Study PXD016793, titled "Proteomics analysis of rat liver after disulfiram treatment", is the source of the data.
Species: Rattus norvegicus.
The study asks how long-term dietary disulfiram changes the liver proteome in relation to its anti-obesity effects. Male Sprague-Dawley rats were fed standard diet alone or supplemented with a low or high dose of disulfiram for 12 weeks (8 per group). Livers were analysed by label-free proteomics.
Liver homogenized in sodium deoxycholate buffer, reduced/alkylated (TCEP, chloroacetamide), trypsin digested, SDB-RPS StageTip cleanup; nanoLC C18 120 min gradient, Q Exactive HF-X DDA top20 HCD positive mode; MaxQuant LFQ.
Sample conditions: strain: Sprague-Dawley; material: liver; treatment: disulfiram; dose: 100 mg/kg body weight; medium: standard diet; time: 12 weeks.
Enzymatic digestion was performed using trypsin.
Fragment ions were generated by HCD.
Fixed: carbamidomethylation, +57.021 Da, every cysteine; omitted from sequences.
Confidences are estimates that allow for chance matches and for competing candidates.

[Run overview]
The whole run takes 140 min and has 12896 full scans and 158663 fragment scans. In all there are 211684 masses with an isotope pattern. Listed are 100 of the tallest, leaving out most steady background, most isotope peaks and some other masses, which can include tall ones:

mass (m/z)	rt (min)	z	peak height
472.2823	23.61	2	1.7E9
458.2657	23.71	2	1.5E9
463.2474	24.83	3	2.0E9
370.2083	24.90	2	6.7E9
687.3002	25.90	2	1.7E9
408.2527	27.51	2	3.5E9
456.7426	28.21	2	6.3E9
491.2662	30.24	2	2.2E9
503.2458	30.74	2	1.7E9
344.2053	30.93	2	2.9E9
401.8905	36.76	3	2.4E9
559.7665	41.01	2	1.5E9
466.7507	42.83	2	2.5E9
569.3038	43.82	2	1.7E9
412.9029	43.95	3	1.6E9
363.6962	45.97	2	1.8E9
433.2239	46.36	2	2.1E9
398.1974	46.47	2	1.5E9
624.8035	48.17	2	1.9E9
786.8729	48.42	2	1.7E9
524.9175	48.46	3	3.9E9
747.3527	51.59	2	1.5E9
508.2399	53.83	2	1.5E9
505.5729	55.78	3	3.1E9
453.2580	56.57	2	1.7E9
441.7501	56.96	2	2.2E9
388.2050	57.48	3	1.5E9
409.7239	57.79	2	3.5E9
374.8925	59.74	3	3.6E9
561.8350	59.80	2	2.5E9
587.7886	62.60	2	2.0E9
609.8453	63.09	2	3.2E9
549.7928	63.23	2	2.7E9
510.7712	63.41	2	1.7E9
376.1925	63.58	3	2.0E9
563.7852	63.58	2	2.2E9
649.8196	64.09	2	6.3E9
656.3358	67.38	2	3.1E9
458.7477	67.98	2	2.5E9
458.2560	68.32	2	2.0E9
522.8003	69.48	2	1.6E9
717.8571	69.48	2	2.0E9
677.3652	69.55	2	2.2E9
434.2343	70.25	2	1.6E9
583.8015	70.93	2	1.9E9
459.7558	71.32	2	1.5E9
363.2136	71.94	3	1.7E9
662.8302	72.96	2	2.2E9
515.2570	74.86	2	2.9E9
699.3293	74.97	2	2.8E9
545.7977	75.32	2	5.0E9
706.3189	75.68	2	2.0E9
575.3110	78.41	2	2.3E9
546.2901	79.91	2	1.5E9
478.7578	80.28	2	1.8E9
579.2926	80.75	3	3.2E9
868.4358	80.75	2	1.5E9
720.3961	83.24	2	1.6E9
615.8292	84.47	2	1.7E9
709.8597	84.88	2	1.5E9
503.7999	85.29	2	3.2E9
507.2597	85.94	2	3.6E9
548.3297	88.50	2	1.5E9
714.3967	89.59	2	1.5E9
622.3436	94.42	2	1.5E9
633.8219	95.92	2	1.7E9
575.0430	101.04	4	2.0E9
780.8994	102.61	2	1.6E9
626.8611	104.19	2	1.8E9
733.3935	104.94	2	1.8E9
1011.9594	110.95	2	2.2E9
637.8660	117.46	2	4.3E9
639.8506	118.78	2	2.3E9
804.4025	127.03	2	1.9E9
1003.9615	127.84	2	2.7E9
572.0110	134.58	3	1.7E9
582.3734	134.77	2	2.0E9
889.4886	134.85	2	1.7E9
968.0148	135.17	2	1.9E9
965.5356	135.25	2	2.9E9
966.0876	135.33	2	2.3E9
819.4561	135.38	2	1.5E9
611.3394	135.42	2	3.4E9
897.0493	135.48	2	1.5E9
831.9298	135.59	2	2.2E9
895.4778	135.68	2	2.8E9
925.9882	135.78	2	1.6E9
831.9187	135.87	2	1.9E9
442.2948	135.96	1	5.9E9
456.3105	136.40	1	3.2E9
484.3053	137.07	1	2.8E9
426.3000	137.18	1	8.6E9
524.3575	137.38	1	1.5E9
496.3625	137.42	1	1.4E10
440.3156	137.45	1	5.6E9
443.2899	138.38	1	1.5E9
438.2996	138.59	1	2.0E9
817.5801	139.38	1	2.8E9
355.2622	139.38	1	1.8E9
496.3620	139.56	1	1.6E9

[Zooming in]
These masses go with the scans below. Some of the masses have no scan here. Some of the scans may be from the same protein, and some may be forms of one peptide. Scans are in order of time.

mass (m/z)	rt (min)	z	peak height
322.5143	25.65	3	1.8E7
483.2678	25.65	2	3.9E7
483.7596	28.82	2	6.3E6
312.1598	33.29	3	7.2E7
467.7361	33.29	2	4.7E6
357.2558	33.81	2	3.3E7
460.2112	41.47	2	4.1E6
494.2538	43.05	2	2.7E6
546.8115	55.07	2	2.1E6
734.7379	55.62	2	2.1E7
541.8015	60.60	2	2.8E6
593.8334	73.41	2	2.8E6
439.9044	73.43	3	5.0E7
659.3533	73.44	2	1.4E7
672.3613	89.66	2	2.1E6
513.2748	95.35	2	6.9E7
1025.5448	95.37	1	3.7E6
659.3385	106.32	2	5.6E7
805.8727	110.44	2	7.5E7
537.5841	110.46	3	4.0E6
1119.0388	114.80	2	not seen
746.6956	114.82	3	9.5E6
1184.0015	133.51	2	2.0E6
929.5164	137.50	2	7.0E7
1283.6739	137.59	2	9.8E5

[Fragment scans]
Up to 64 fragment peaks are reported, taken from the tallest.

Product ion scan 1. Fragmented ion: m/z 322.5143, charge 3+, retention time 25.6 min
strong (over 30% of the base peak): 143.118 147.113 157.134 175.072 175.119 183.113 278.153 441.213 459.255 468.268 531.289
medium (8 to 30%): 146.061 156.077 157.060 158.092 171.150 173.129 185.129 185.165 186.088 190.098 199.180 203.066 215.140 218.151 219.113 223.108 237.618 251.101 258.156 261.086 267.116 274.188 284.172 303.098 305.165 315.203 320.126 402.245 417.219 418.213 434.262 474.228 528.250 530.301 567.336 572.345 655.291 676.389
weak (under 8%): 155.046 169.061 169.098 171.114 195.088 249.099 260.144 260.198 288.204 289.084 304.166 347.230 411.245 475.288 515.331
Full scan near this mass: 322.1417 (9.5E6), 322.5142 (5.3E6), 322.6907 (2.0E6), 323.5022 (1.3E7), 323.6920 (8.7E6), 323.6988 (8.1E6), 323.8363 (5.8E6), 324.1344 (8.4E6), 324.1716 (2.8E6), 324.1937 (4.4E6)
Matches:
- NGQVVGHVR	confident, 99%
Peak labels: b2-NH3 at 155.046, y1-NH3 at 158.092, y1 at 175.119, y2 at 274.188, y5²⁺ at 284.172, y3 at 411.245, y4 at 468.268, y5 at 567.336

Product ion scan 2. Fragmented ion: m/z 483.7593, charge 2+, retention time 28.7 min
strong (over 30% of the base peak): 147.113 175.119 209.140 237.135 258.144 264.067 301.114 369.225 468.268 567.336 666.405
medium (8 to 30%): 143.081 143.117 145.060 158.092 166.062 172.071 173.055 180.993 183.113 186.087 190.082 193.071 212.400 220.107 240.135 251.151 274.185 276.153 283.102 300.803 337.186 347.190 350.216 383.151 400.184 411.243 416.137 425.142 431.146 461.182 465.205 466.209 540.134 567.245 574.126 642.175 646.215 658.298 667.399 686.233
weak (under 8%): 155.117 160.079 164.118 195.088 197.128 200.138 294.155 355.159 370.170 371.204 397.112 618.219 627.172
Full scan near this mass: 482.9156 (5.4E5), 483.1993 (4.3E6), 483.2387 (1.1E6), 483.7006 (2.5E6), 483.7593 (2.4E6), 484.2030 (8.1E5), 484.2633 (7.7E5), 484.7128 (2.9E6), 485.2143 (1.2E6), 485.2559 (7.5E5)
Compared with scan 1, the neutral mass is about 0.98 Da heavier. Shared peaks include scan 1's y1, y2, y3, y4 and y5.
Matches:
- N[Deamidated]GQVVGHVR	probable, 90%
- NGQ[Deamidated]VVGHVR	unlikely, 5%
Same sequence; the site is what is uncertain.
Peak labels under the best match: a2 at 145.060, y1-NH3 at 158.092, b2 at 173.055, y1 at 175.119, y2 at 274.185, b3-H2O at 283.102, int. VGH at 294.155, b3 at 301.114, b4-NH3 at 383.151, b4 at 400.184, y3 at 411.243, y4 at 468.268, y5 at 567.336, y6 at 666.405

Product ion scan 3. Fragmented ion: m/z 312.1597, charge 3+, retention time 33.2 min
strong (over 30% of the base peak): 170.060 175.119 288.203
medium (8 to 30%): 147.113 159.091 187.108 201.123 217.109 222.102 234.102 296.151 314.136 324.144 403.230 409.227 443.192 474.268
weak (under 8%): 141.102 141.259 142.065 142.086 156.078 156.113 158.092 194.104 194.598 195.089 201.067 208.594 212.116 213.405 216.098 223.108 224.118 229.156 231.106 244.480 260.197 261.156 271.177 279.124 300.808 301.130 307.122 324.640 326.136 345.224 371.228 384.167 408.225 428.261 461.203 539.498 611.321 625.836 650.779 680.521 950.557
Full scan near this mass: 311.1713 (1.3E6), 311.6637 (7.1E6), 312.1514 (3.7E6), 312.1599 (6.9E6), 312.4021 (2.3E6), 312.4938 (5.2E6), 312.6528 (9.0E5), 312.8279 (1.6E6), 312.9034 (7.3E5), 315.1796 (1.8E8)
Matches:
- HWHADLR	confident, 99%
Peak labels: y1-NH3 at 158.092, W immonium at 159.091, y1 at 175.119, b3-H2O²⁺ at 222.102, b3²⁺ at 231.106, y2-NH3 at 271.177, y2 at 288.203, a2 at 296.151, b2 at 324.144, y3 at 403.230, b3-H2O at 443.192, b3 at 461.203, y4 at 474.268, y5 at 611.321

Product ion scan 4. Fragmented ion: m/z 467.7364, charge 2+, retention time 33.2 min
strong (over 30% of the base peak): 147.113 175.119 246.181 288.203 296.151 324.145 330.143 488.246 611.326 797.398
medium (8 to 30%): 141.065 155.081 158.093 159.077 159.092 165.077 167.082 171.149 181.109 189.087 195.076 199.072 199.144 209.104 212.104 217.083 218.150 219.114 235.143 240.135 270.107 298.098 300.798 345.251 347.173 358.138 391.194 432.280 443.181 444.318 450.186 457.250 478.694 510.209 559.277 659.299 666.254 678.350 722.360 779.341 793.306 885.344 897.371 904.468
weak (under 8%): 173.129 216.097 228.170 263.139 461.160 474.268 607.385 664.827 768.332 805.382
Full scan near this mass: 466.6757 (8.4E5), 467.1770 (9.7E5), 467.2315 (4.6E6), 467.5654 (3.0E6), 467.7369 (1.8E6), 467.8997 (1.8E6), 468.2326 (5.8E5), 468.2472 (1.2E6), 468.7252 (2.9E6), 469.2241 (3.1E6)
The same neutral mass as scan 3, at another charge and at about the same time. Shared peaks include that scan's b2, y1, y2, y4 and y5.
Matches:
- HWHADLR	confident, 98%
Peak labels: y1-NH3 at 158.093, W immonium at 159.092, y1 at 175.119, y2 at 288.203, a2 at 296.151, b2 at 324.145, y4 at 474.268, int. WHAD at 510.209, y5 at 611.326, y6 at 797.398

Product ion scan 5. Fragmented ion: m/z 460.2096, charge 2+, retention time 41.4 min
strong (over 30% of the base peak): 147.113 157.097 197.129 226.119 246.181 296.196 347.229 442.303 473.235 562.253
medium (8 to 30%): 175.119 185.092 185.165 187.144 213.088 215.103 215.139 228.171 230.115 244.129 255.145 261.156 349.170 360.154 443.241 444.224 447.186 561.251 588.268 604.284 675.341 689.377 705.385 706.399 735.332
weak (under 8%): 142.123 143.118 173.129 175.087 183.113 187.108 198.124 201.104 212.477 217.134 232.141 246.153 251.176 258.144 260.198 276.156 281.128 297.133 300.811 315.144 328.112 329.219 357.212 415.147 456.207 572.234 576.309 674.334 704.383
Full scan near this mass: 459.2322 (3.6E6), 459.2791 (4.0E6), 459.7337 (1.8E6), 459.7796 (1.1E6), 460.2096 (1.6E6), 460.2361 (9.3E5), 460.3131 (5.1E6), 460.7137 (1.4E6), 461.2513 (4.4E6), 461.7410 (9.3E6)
Matches:
- SPFDPDNK	confident, 99%
Peak labels: y1 at 147.113, a2 at 157.097, b2 at 185.092, y2-NH3 at 244.129, y2 at 261.156, int. DPD at 328.112, int. PFD at 360.154, b4 at 447.186, y4-NH3 at 456.207, y4 at 473.235, int. PFDPD at 572.234, y5 at 588.268, y6 at 735.332

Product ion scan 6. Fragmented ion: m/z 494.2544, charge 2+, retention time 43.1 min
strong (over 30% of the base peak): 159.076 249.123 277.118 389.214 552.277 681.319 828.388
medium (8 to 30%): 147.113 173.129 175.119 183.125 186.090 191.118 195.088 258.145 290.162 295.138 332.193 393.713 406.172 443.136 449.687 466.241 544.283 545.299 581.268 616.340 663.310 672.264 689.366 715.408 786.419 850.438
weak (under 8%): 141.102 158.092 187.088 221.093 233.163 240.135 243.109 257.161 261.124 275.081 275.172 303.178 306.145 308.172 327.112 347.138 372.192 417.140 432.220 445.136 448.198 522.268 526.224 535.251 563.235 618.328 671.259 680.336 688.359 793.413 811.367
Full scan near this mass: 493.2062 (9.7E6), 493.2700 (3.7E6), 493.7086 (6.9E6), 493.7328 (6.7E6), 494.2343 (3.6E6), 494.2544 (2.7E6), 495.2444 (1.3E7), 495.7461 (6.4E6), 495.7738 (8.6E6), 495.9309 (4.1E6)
Matches:
- HGLVN[Deamidated]AGYR	confident, 99%
Peak labels: y1-NH3 at 158.092, y1 at 175.119, b2 at 195.088, b3-H2O at 290.162, b3 at 308.172, y4 at 466.241, b5 at 522.268, y5 at 581.268, y6-NH3 at 663.310, y6 at 680.336, y7 at 793.413, y8 at 850.438

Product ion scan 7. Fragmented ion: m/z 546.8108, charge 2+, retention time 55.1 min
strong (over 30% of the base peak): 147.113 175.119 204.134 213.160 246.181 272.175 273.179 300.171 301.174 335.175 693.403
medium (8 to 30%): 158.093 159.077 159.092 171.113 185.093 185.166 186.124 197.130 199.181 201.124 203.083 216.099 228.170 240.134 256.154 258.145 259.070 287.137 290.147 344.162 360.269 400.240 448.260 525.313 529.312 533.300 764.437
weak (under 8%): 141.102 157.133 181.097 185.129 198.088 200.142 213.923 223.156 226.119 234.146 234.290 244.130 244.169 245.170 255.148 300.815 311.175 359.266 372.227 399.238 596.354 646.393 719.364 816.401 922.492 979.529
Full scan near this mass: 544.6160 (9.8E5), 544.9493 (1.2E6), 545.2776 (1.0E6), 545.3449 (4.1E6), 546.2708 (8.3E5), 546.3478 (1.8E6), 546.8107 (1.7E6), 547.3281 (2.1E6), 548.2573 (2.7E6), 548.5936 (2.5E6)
Matches:
- LGSAAPAGPPVR	confident, 99%
Peak labels: y1-NH3 at 158.093, b2 at 171.113, y1 at 175.119, int. GSA-H2O at 198.088, int. GSA at 216.099, int. PAG at 226.119, b3-H2O at 240.134, b3 at 258.145, int. GSAA at 287.137, b4-H2O at 311.175, y5 at 525.313, y6 at 596.354, y7 at 693.403, y8 at 764.437, y11 at 979.529

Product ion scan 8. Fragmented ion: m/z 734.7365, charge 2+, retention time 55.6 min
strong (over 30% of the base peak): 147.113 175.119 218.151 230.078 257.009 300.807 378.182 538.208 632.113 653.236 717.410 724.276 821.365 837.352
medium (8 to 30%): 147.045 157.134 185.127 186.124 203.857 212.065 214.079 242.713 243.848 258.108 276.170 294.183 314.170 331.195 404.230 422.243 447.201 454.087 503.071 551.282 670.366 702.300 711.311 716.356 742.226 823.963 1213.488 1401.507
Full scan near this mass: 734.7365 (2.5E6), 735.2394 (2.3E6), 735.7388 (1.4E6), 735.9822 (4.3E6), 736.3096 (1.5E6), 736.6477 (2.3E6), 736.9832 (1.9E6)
Matches: no confident match

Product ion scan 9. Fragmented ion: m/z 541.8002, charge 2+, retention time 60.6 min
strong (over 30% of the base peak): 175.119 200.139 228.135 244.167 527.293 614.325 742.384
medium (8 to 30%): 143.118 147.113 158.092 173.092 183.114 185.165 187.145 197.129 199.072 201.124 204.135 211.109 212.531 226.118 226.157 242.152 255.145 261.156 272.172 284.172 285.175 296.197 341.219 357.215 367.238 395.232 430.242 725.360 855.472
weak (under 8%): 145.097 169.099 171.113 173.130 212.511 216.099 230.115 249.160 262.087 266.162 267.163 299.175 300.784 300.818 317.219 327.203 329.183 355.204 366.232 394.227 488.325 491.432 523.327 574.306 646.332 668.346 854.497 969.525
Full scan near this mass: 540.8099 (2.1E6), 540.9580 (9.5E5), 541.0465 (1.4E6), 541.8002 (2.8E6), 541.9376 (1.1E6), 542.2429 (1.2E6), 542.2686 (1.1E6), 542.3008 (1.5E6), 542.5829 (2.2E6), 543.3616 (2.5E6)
Matches:
- LNLQSPGTPR	confident, 99%
Peak labels: y1-NH3 at 158.092, y1 at 175.119, a2 at 200.139, b2-NH3 at 211.109, int. QS at 216.099, b2 at 228.135, int. LQ at 242.152, y2-NH3 at 255.145, y2 at 272.172, int. LQS at 329.183, b3 at 341.219, y4 at 430.242, y5 at 527.293, y6 at 614.325, y7-NH3 at 725.360, y7 at 742.384, y8 at 855.472

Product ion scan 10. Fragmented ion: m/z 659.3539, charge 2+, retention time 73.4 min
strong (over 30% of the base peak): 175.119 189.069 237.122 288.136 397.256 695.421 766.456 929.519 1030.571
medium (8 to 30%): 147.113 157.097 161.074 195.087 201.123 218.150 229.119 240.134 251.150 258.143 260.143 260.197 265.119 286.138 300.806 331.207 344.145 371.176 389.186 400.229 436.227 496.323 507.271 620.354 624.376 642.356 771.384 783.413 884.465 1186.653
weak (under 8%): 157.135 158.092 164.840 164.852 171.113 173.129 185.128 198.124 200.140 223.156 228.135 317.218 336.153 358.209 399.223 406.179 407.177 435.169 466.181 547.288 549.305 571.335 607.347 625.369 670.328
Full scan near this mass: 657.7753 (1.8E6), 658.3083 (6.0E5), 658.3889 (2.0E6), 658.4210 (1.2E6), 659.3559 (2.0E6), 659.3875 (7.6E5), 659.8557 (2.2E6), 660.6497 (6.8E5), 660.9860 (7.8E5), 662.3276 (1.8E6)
Matches:
- MGVTYAAQVHLK	confident, 99%
Peak labels: y1 at 147.113, int. GV at 157.097, a2 at 161.074, int. VT-CO at 173.129, b2 at 189.069, int. QV-CO at 200.140, int. VT at 201.123, int. HL-CO at 223.156, int. QV at 228.135, int. TY-CO at 237.122, int. GVT-H2O at 240.134, int. HL at 251.150, int. GVT at 258.143, a3 at 260.143, y2 at 260.197, int. TY at 265.119, b3 at 288.136, int. TYA at 336.153, b4-H2O at 371.176, b4 at 389.186, y3 at 397.256, int. AQVH at 436.227, y4 at 496.323, y9-NH3²⁺ at 507.271, y5-NH3 at 607.347, y5 at 624.376, y6 at 695.421, y7 at 766.456, y8 at 929.519, y9 at 1030.571, y11 at 1186.653

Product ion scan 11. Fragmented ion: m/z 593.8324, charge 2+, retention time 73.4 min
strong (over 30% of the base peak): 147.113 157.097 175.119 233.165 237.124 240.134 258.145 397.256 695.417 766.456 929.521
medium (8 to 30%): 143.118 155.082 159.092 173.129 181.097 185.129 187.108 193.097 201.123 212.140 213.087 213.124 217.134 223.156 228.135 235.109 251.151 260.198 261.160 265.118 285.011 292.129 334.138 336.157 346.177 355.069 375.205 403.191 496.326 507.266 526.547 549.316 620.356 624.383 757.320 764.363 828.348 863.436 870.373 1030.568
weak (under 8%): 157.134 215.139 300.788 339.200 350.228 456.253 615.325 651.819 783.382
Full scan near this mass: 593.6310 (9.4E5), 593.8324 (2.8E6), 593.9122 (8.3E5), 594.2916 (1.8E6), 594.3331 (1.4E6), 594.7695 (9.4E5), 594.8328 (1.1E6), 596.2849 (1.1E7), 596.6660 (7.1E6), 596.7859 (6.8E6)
Against scan 10, this peptide measures about 131.04 Da lighter. The two peak together, so the shorter may have broken off the longer in the ion source. The peaks in common include scan 10's y2, y3, y4, y5, y6, y7, y8 and y9. Moved by the same mass: scan 10's b3 to 157.097 (b2 here), b4 to 258.145 (b3 here).
Matches:
- GVTYAAQVHLK	confident, 99%
Peak labels: y1 at 147.113, b2 at 157.097, int. VT-CO at 173.129, int. VT at 201.123, int. HL-CO at 223.156, int. QV at 228.135, int. YA at 235.109, int. TY-CO at 237.124, b3-H2O at 240.134, int. HL at 251.151, b3 at 258.145, y2 at 260.198, int. TY at 265.118, int. TYA at 336.157, y3 at 397.256, y4 at 496.326, y5 at 624.383, y6 at 695.417, y7 at 766.456, y8 at 929.521, y9 at 1030.568

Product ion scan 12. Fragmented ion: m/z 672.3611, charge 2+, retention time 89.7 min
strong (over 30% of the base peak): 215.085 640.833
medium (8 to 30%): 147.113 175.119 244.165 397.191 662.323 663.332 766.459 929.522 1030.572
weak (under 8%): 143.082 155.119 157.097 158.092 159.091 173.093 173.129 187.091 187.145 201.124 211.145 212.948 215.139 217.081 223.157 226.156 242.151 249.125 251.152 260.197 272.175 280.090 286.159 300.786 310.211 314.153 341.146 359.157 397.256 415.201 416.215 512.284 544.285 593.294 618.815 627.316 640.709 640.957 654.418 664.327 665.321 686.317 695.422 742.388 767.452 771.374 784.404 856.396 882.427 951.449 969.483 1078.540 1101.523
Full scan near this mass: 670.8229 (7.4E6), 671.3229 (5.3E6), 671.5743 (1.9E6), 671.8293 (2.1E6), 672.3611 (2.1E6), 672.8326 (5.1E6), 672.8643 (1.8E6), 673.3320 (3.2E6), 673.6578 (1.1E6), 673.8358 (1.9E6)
Compared with scan 10, this peptide measures about 26.01 Da heavier. Shared peaks include scan 10's y1, y2, y3, y6, y7, y8 and y9. Shifted by that mass: that scan's b2 to 215.085, b3 to 314.153, b4 to 415.201.
Matches:
- [Delta:H(2)C(2)]-MGVTYAAQVHLK	probable, 85%
Peak labels: y1 at 147.113, a2 at 187.091, b2 at 215.085, y2 at 260.197, a3 at 286.159, b3 at 314.153, b4-H2O at 397.191, y3 at 397.256, b4 at 415.201, y6 at 695.422, y7 at 766.459, y8 at 929.522, y9 at 1030.572

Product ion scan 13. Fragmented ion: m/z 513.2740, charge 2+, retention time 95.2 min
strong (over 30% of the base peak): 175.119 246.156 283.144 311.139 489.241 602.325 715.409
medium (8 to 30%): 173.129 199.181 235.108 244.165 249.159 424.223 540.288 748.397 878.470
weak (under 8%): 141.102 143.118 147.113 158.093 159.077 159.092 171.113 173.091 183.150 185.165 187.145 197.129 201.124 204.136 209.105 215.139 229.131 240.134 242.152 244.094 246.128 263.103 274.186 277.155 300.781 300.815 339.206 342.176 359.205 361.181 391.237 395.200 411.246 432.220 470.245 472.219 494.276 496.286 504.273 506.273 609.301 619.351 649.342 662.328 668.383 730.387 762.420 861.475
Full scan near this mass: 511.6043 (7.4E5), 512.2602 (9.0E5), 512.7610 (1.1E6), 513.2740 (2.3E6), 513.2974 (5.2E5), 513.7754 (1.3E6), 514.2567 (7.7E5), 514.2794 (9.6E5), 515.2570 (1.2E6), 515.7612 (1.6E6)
Matches:
- FYLLGADAR	confident, 99%
Peak labels: int. LG-CO at 143.118, y1-NH3 at 158.093, int. LG at 171.113, y1 at 175.119, y2-NH3 at 229.131, int. LGA at 242.152, int. GAD at 244.094, y2 at 246.156, int. YL-CO at 249.159, int. YL at 277.155, a2 at 283.144, b2 at 311.139, y3 at 361.181, b3 at 424.223, y4 at 432.220, y5-NH3 at 472.219, y5 at 489.241, precursor-H2O²⁺ at 504.273, y6 at 602.325, y7 at 715.409, y8 at 878.470

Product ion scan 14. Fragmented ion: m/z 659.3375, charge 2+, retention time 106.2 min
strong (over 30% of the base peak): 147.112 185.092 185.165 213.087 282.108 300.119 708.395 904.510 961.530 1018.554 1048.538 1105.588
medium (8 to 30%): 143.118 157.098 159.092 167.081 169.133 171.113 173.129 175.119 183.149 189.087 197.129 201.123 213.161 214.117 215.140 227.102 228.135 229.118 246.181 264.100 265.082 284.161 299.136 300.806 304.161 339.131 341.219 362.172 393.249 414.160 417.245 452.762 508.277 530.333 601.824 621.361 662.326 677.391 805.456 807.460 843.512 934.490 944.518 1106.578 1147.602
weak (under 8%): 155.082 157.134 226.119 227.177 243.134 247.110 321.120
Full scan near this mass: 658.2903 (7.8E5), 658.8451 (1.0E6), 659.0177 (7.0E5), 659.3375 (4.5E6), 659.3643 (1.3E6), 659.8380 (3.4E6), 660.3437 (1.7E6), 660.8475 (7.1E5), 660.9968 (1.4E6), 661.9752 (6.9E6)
Matches:
- DPSGGPVSLDFVK	confident, 99%
Peak labels: y1 at 147.112, int. GP at 155.082, int. PV-CO at 169.133, int. SL-CO at 173.129, a2 at 185.092, int. PV at 197.129, int. SL at 201.123, b2 at 213.087, int. LD at 229.118, y2 at 246.181, b3-H2O at 282.108, int. PVS at 284.161, int. PSGG at 299.136, b3 at 300.119, b4-H2O at 339.131, int. DFV at 362.172, y3 at 393.249, b5 at 414.160, y8²⁺ at 452.762, y4 at 508.277, y12²⁺ at 601.824, y5 at 621.361, y6 at 708.395, y7 at 807.460, y8 at 904.510, y9-NH3 at 944.518, y9 at 961.530, y10 at 1018.554, y11 at 1105.588

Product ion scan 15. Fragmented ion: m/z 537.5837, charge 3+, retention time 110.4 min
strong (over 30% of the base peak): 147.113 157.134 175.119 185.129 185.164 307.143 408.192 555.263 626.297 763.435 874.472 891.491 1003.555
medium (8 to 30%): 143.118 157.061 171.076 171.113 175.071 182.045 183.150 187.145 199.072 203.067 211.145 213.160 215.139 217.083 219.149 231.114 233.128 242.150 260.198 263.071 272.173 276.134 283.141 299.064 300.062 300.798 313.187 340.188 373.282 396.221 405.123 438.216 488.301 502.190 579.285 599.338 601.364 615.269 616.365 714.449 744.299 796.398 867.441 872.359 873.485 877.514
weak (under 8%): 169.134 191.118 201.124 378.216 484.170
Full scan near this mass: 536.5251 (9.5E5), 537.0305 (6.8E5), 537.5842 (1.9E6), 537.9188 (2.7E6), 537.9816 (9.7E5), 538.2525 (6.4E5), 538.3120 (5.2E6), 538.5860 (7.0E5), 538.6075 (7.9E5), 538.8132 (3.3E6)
Matches:
- SDDSPLEAGLAFTCK	confident, 99%
Peak labels: y1 at 147.113, a2 at 175.071, b2 at 203.067, int. AGL at 242.150, y2 at 307.143, int. AGLA at 313.187, int. PLE at 340.188, b4 at 405.123, y3 at 408.192, b5-H2O at 484.170, y4 at 555.263, b6 at 615.269, y5 at 626.297, b7 at 744.299, y7 at 796.398, y8 at 867.441, b9 at 872.359

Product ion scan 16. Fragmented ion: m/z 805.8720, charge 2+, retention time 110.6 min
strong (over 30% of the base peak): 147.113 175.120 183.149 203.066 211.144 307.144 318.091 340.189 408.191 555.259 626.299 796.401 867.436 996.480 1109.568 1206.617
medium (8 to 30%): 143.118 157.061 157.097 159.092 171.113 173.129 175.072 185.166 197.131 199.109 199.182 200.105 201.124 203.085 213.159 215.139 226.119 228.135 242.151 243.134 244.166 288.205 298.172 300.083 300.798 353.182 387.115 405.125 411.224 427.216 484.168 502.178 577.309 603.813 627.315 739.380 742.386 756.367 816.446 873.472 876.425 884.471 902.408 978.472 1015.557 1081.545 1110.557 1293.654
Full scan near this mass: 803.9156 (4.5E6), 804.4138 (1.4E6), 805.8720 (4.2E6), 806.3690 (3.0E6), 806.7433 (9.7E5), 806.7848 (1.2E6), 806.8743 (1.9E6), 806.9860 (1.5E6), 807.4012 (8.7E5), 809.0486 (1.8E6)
Same neutral mass as scan 15, at another charge and at about the same time. Recurring here: that scan's b4, y1, y2, y3, y4, y5, y7 and y8.
Matches:
- SDDSPLEAGLAFTCK	confident, 99%
Peak labels: int. GL-CO at 143.118, y1 at 147.113, int. GL at 171.113, a2 at 175.072, int. PL-CO at 183.149, b2 at 203.066, int. PL at 211.144, int. LE-CO at 215.139, int. AGL at 242.151, int. LE at 243.134, b3-H2O at 300.083, y2 at 307.144, b3 at 318.091, int. PLE at 340.189, b4-H2O at 387.115, b4 at 405.125, y3 at 408.191, int. PLEA at 411.224, int. SPLE at 427.216, b5-H2O at 484.168, b5 at 502.178, y4 at 555.259, y11²⁺ at 603.813, y5 at 626.299, y6 at 739.380, y7 at 796.401, y8 at 867.436, y9-H2O at 978.472, y9 at 996.480, y10 at 1109.568, y11 at 1206.617, y12 at 1293.654

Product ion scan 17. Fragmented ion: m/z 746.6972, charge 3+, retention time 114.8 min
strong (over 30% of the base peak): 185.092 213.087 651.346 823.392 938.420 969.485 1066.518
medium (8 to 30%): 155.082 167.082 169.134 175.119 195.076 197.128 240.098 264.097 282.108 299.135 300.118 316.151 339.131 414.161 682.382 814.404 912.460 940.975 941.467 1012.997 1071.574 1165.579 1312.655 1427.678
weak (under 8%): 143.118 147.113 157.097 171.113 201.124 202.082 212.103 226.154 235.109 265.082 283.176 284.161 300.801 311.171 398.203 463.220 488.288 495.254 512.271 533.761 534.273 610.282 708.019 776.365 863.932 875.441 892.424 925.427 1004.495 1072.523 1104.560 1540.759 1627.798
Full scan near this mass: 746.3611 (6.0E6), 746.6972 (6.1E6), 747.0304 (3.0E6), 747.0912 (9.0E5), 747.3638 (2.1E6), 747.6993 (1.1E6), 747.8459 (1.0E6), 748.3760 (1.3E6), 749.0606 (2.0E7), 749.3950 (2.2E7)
Matches:
- DPSGGPVSLDFVKN[Deamidated]GDYALER picked at isotope +1	probable, 90%
Peak labels: int. GP at 155.082, int. PV-CO at 169.134, y1 at 175.119, a2 at 185.092, b2-H2O at 195.076, int. PV at 197.128, int. SL at 201.124, int. SGG at 202.082, int. GGP at 212.103, b2 at 213.087, int. YA at 235.109, b3-H2O at 282.108, int. PVS at 284.161, int. PSGG at 299.135, b3 at 300.118, int. GGPV at 311.171, int. SLD at 316.151, b4-H2O at 339.131, b5 at 414.161, int. SLDF at 463.220, y4 at 488.288, int. PSGGPV at 495.254, int. PVSLD at 512.271, y9²⁺ at 533.761, b7 at 610.282, y5 at 651.346, y20³⁺ at 708.019, y14²⁺ at 814.404, y7 at 823.392, y15²⁺ at 863.932, y16²⁺ at 912.460, b10 at 925.427, y8 at 938.420, y17²⁺ at 940.975, y18²⁺ at 969.485, y19-NH3²⁺ at 1004.495, y19²⁺ at 1012.997, y9 at 1066.518, y10 at 1165.579, y11 at 1312.655, y12 at 1427.678, y13 at 1540.759, y14 at 1627.798

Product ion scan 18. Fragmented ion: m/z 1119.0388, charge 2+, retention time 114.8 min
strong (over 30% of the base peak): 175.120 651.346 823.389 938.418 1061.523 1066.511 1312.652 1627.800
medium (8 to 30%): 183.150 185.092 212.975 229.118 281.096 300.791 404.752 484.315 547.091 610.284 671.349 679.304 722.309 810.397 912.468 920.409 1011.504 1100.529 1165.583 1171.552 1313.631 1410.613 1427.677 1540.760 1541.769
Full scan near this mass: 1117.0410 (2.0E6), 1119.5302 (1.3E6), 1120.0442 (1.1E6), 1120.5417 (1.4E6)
Relative to scan 14, this peptide measures about 919.40 Da heavier. Moved by the same mass: that scan's y1 to 1066.511 (y9 here), y2 to 1165.583 (y10 here), y3 to 1312.652 (y11 here), y4 to 1427.677 (y12 here), y5 to 1540.760 (y13 here).
Matches:
- DPSGGPVSLDFVKN[Deamidated]GDYALER	confident, 99%
Peak labels: y1 at 175.120, a2 at 185.092, int. LD at 229.118, b7 at 610.284, y5 at 651.346, b8-H2O at 679.304, b9 at 810.397, y7 at 823.389, y16²⁺ at 912.468, y8-H2O at 920.409, y8 at 938.418, y20²⁺ at 1061.523, y9 at 1066.511, y10 at 1165.583, b12 at 1171.552, y11 at 1312.652, y12 at 1427.677, y13 at 1540.760, y13 13C at 1541.769, y14 at 1627.800

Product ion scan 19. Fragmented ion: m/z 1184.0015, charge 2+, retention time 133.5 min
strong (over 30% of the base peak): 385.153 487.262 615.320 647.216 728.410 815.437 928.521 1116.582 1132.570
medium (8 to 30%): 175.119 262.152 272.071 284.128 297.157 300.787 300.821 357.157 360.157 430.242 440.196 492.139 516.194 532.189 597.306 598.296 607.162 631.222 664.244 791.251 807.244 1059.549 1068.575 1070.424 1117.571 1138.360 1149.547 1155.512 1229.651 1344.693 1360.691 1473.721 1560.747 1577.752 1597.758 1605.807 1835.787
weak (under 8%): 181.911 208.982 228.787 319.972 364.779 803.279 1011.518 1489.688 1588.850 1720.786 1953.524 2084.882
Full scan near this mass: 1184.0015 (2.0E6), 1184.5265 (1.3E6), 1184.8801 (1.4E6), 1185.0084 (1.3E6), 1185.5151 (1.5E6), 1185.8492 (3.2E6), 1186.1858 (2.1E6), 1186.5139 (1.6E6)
Matches:
- CQ[Ammonia-loss]LM[Oxidation]DCSEDLGMLSIQGPASR	possible, 40%
Peak labels: y1 at 175.119, y2 at 262.152, b2 at 272.071, a3 at 357.157, b3 at 385.153, y4 at 430.242, y5 at 487.262, int. DCSE at 492.139, b4 at 532.189, y6-H2O at 597.306, y6-NH3 at 598.296, y6 at 615.320, b5 at 647.216, y7 at 728.410, b6 at 807.244, y8 at 815.437, y9 at 928.521, y10 at 1059.549, y11 at 1116.582, b9 at 1138.360, y12 at 1229.651, y13 at 1344.693, y14 at 1473.721, y15 at 1560.747, y16 at 1720.786

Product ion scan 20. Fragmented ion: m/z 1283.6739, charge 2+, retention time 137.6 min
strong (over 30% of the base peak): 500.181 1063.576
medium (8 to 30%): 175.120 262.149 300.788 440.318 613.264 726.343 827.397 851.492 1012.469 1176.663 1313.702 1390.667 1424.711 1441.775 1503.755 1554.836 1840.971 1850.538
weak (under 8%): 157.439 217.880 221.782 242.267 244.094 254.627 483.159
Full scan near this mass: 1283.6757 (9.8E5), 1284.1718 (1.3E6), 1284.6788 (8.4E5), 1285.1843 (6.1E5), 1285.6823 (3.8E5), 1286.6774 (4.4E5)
Matches:
- CLN[Ammonia-loss]ELITNALQHIPDVITYLSR	likely, 70%
Peak labels: y1 at 175.120, y2 at 262.149, b4-NH3 at 483.159, b4 at 500.181, b5 at 613.264, b6 at 726.343, b7 at 827.397, y7 at 851.492, b9 at 1012.469, y9 at 1063.576, y10 at 1176.663, y11 at 1313.702, b12 at 1390.667, y12 at 1441.775, b13 at 1503.755, y13 at 1554.836, y16 at 1840.971

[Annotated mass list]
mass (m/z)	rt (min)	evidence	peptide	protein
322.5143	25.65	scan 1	NGQVVGHVR	Sardh
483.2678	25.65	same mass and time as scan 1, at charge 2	NGQVVGHVR	Sardh
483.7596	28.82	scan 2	N[Deamidated]GQVVGHVR (site uncertain)	Sardh
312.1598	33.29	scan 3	HWHADLR	Sardh
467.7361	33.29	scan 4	HWHADLR	Sardh
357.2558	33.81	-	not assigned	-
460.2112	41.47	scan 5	SPFDPDNK	Sardh
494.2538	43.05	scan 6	HGLVN[Deamidated]AGYR	Sardh
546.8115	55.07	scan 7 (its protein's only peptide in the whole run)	LGSAAPAGPPVR	Carnmt1 (rests on one peptide)
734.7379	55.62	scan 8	not assigned	-
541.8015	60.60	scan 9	LNLQSPGTPR	Dis3l2
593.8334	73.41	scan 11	GVTYAAQVHLK	Sardh
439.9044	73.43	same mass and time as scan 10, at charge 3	MGVTYAAQVHLK	Sardh
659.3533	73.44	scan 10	MGVTYAAQVHLK	Sardh
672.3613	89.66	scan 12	[Delta:H(2)C(2)]-MGVTYAAQVHLK	Sardh
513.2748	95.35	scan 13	FYLLGADAR	Sardh
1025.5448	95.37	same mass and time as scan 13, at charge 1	FYLLGADAR	Sardh
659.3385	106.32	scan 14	DPSGGPVSLDFVK	Sardh
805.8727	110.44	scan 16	SDDSPLEAGLAFTCK	Sardh
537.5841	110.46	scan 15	SDDSPLEAGLAFTCK	Sardh
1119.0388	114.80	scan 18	DPSGGPVSLDFVKN[Deamidated]GDYALER	Sardh
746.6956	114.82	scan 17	DPSGGPVSLDFVKN[Deamidated]GDYALER picked at isotope +1	Sardh
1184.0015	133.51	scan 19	CQ[Ammonia-loss]LM[Oxidation]DCSEDLGMLSIQGPASR (only a guess)	Sardh, if the peptide is right
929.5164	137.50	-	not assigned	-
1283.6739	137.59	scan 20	CLN[Ammonia-loss]ELITNALQHIPDVITYLSR (uncertain)	Fdft1, if the peptide is right

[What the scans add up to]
- Scans 1, 2, 3, 4, 5, 6, 10, 11, 12, 13, 14, 15, 16, 17 and 18: 10 peptides of Sarcosine dehydrogenase, mitochondrial (Sardh, Q64380). These scans cover residues 580-588, 759-767, 780-801, 846-854 and 873-913 of its 919 residues. Scan 19 may belong here too.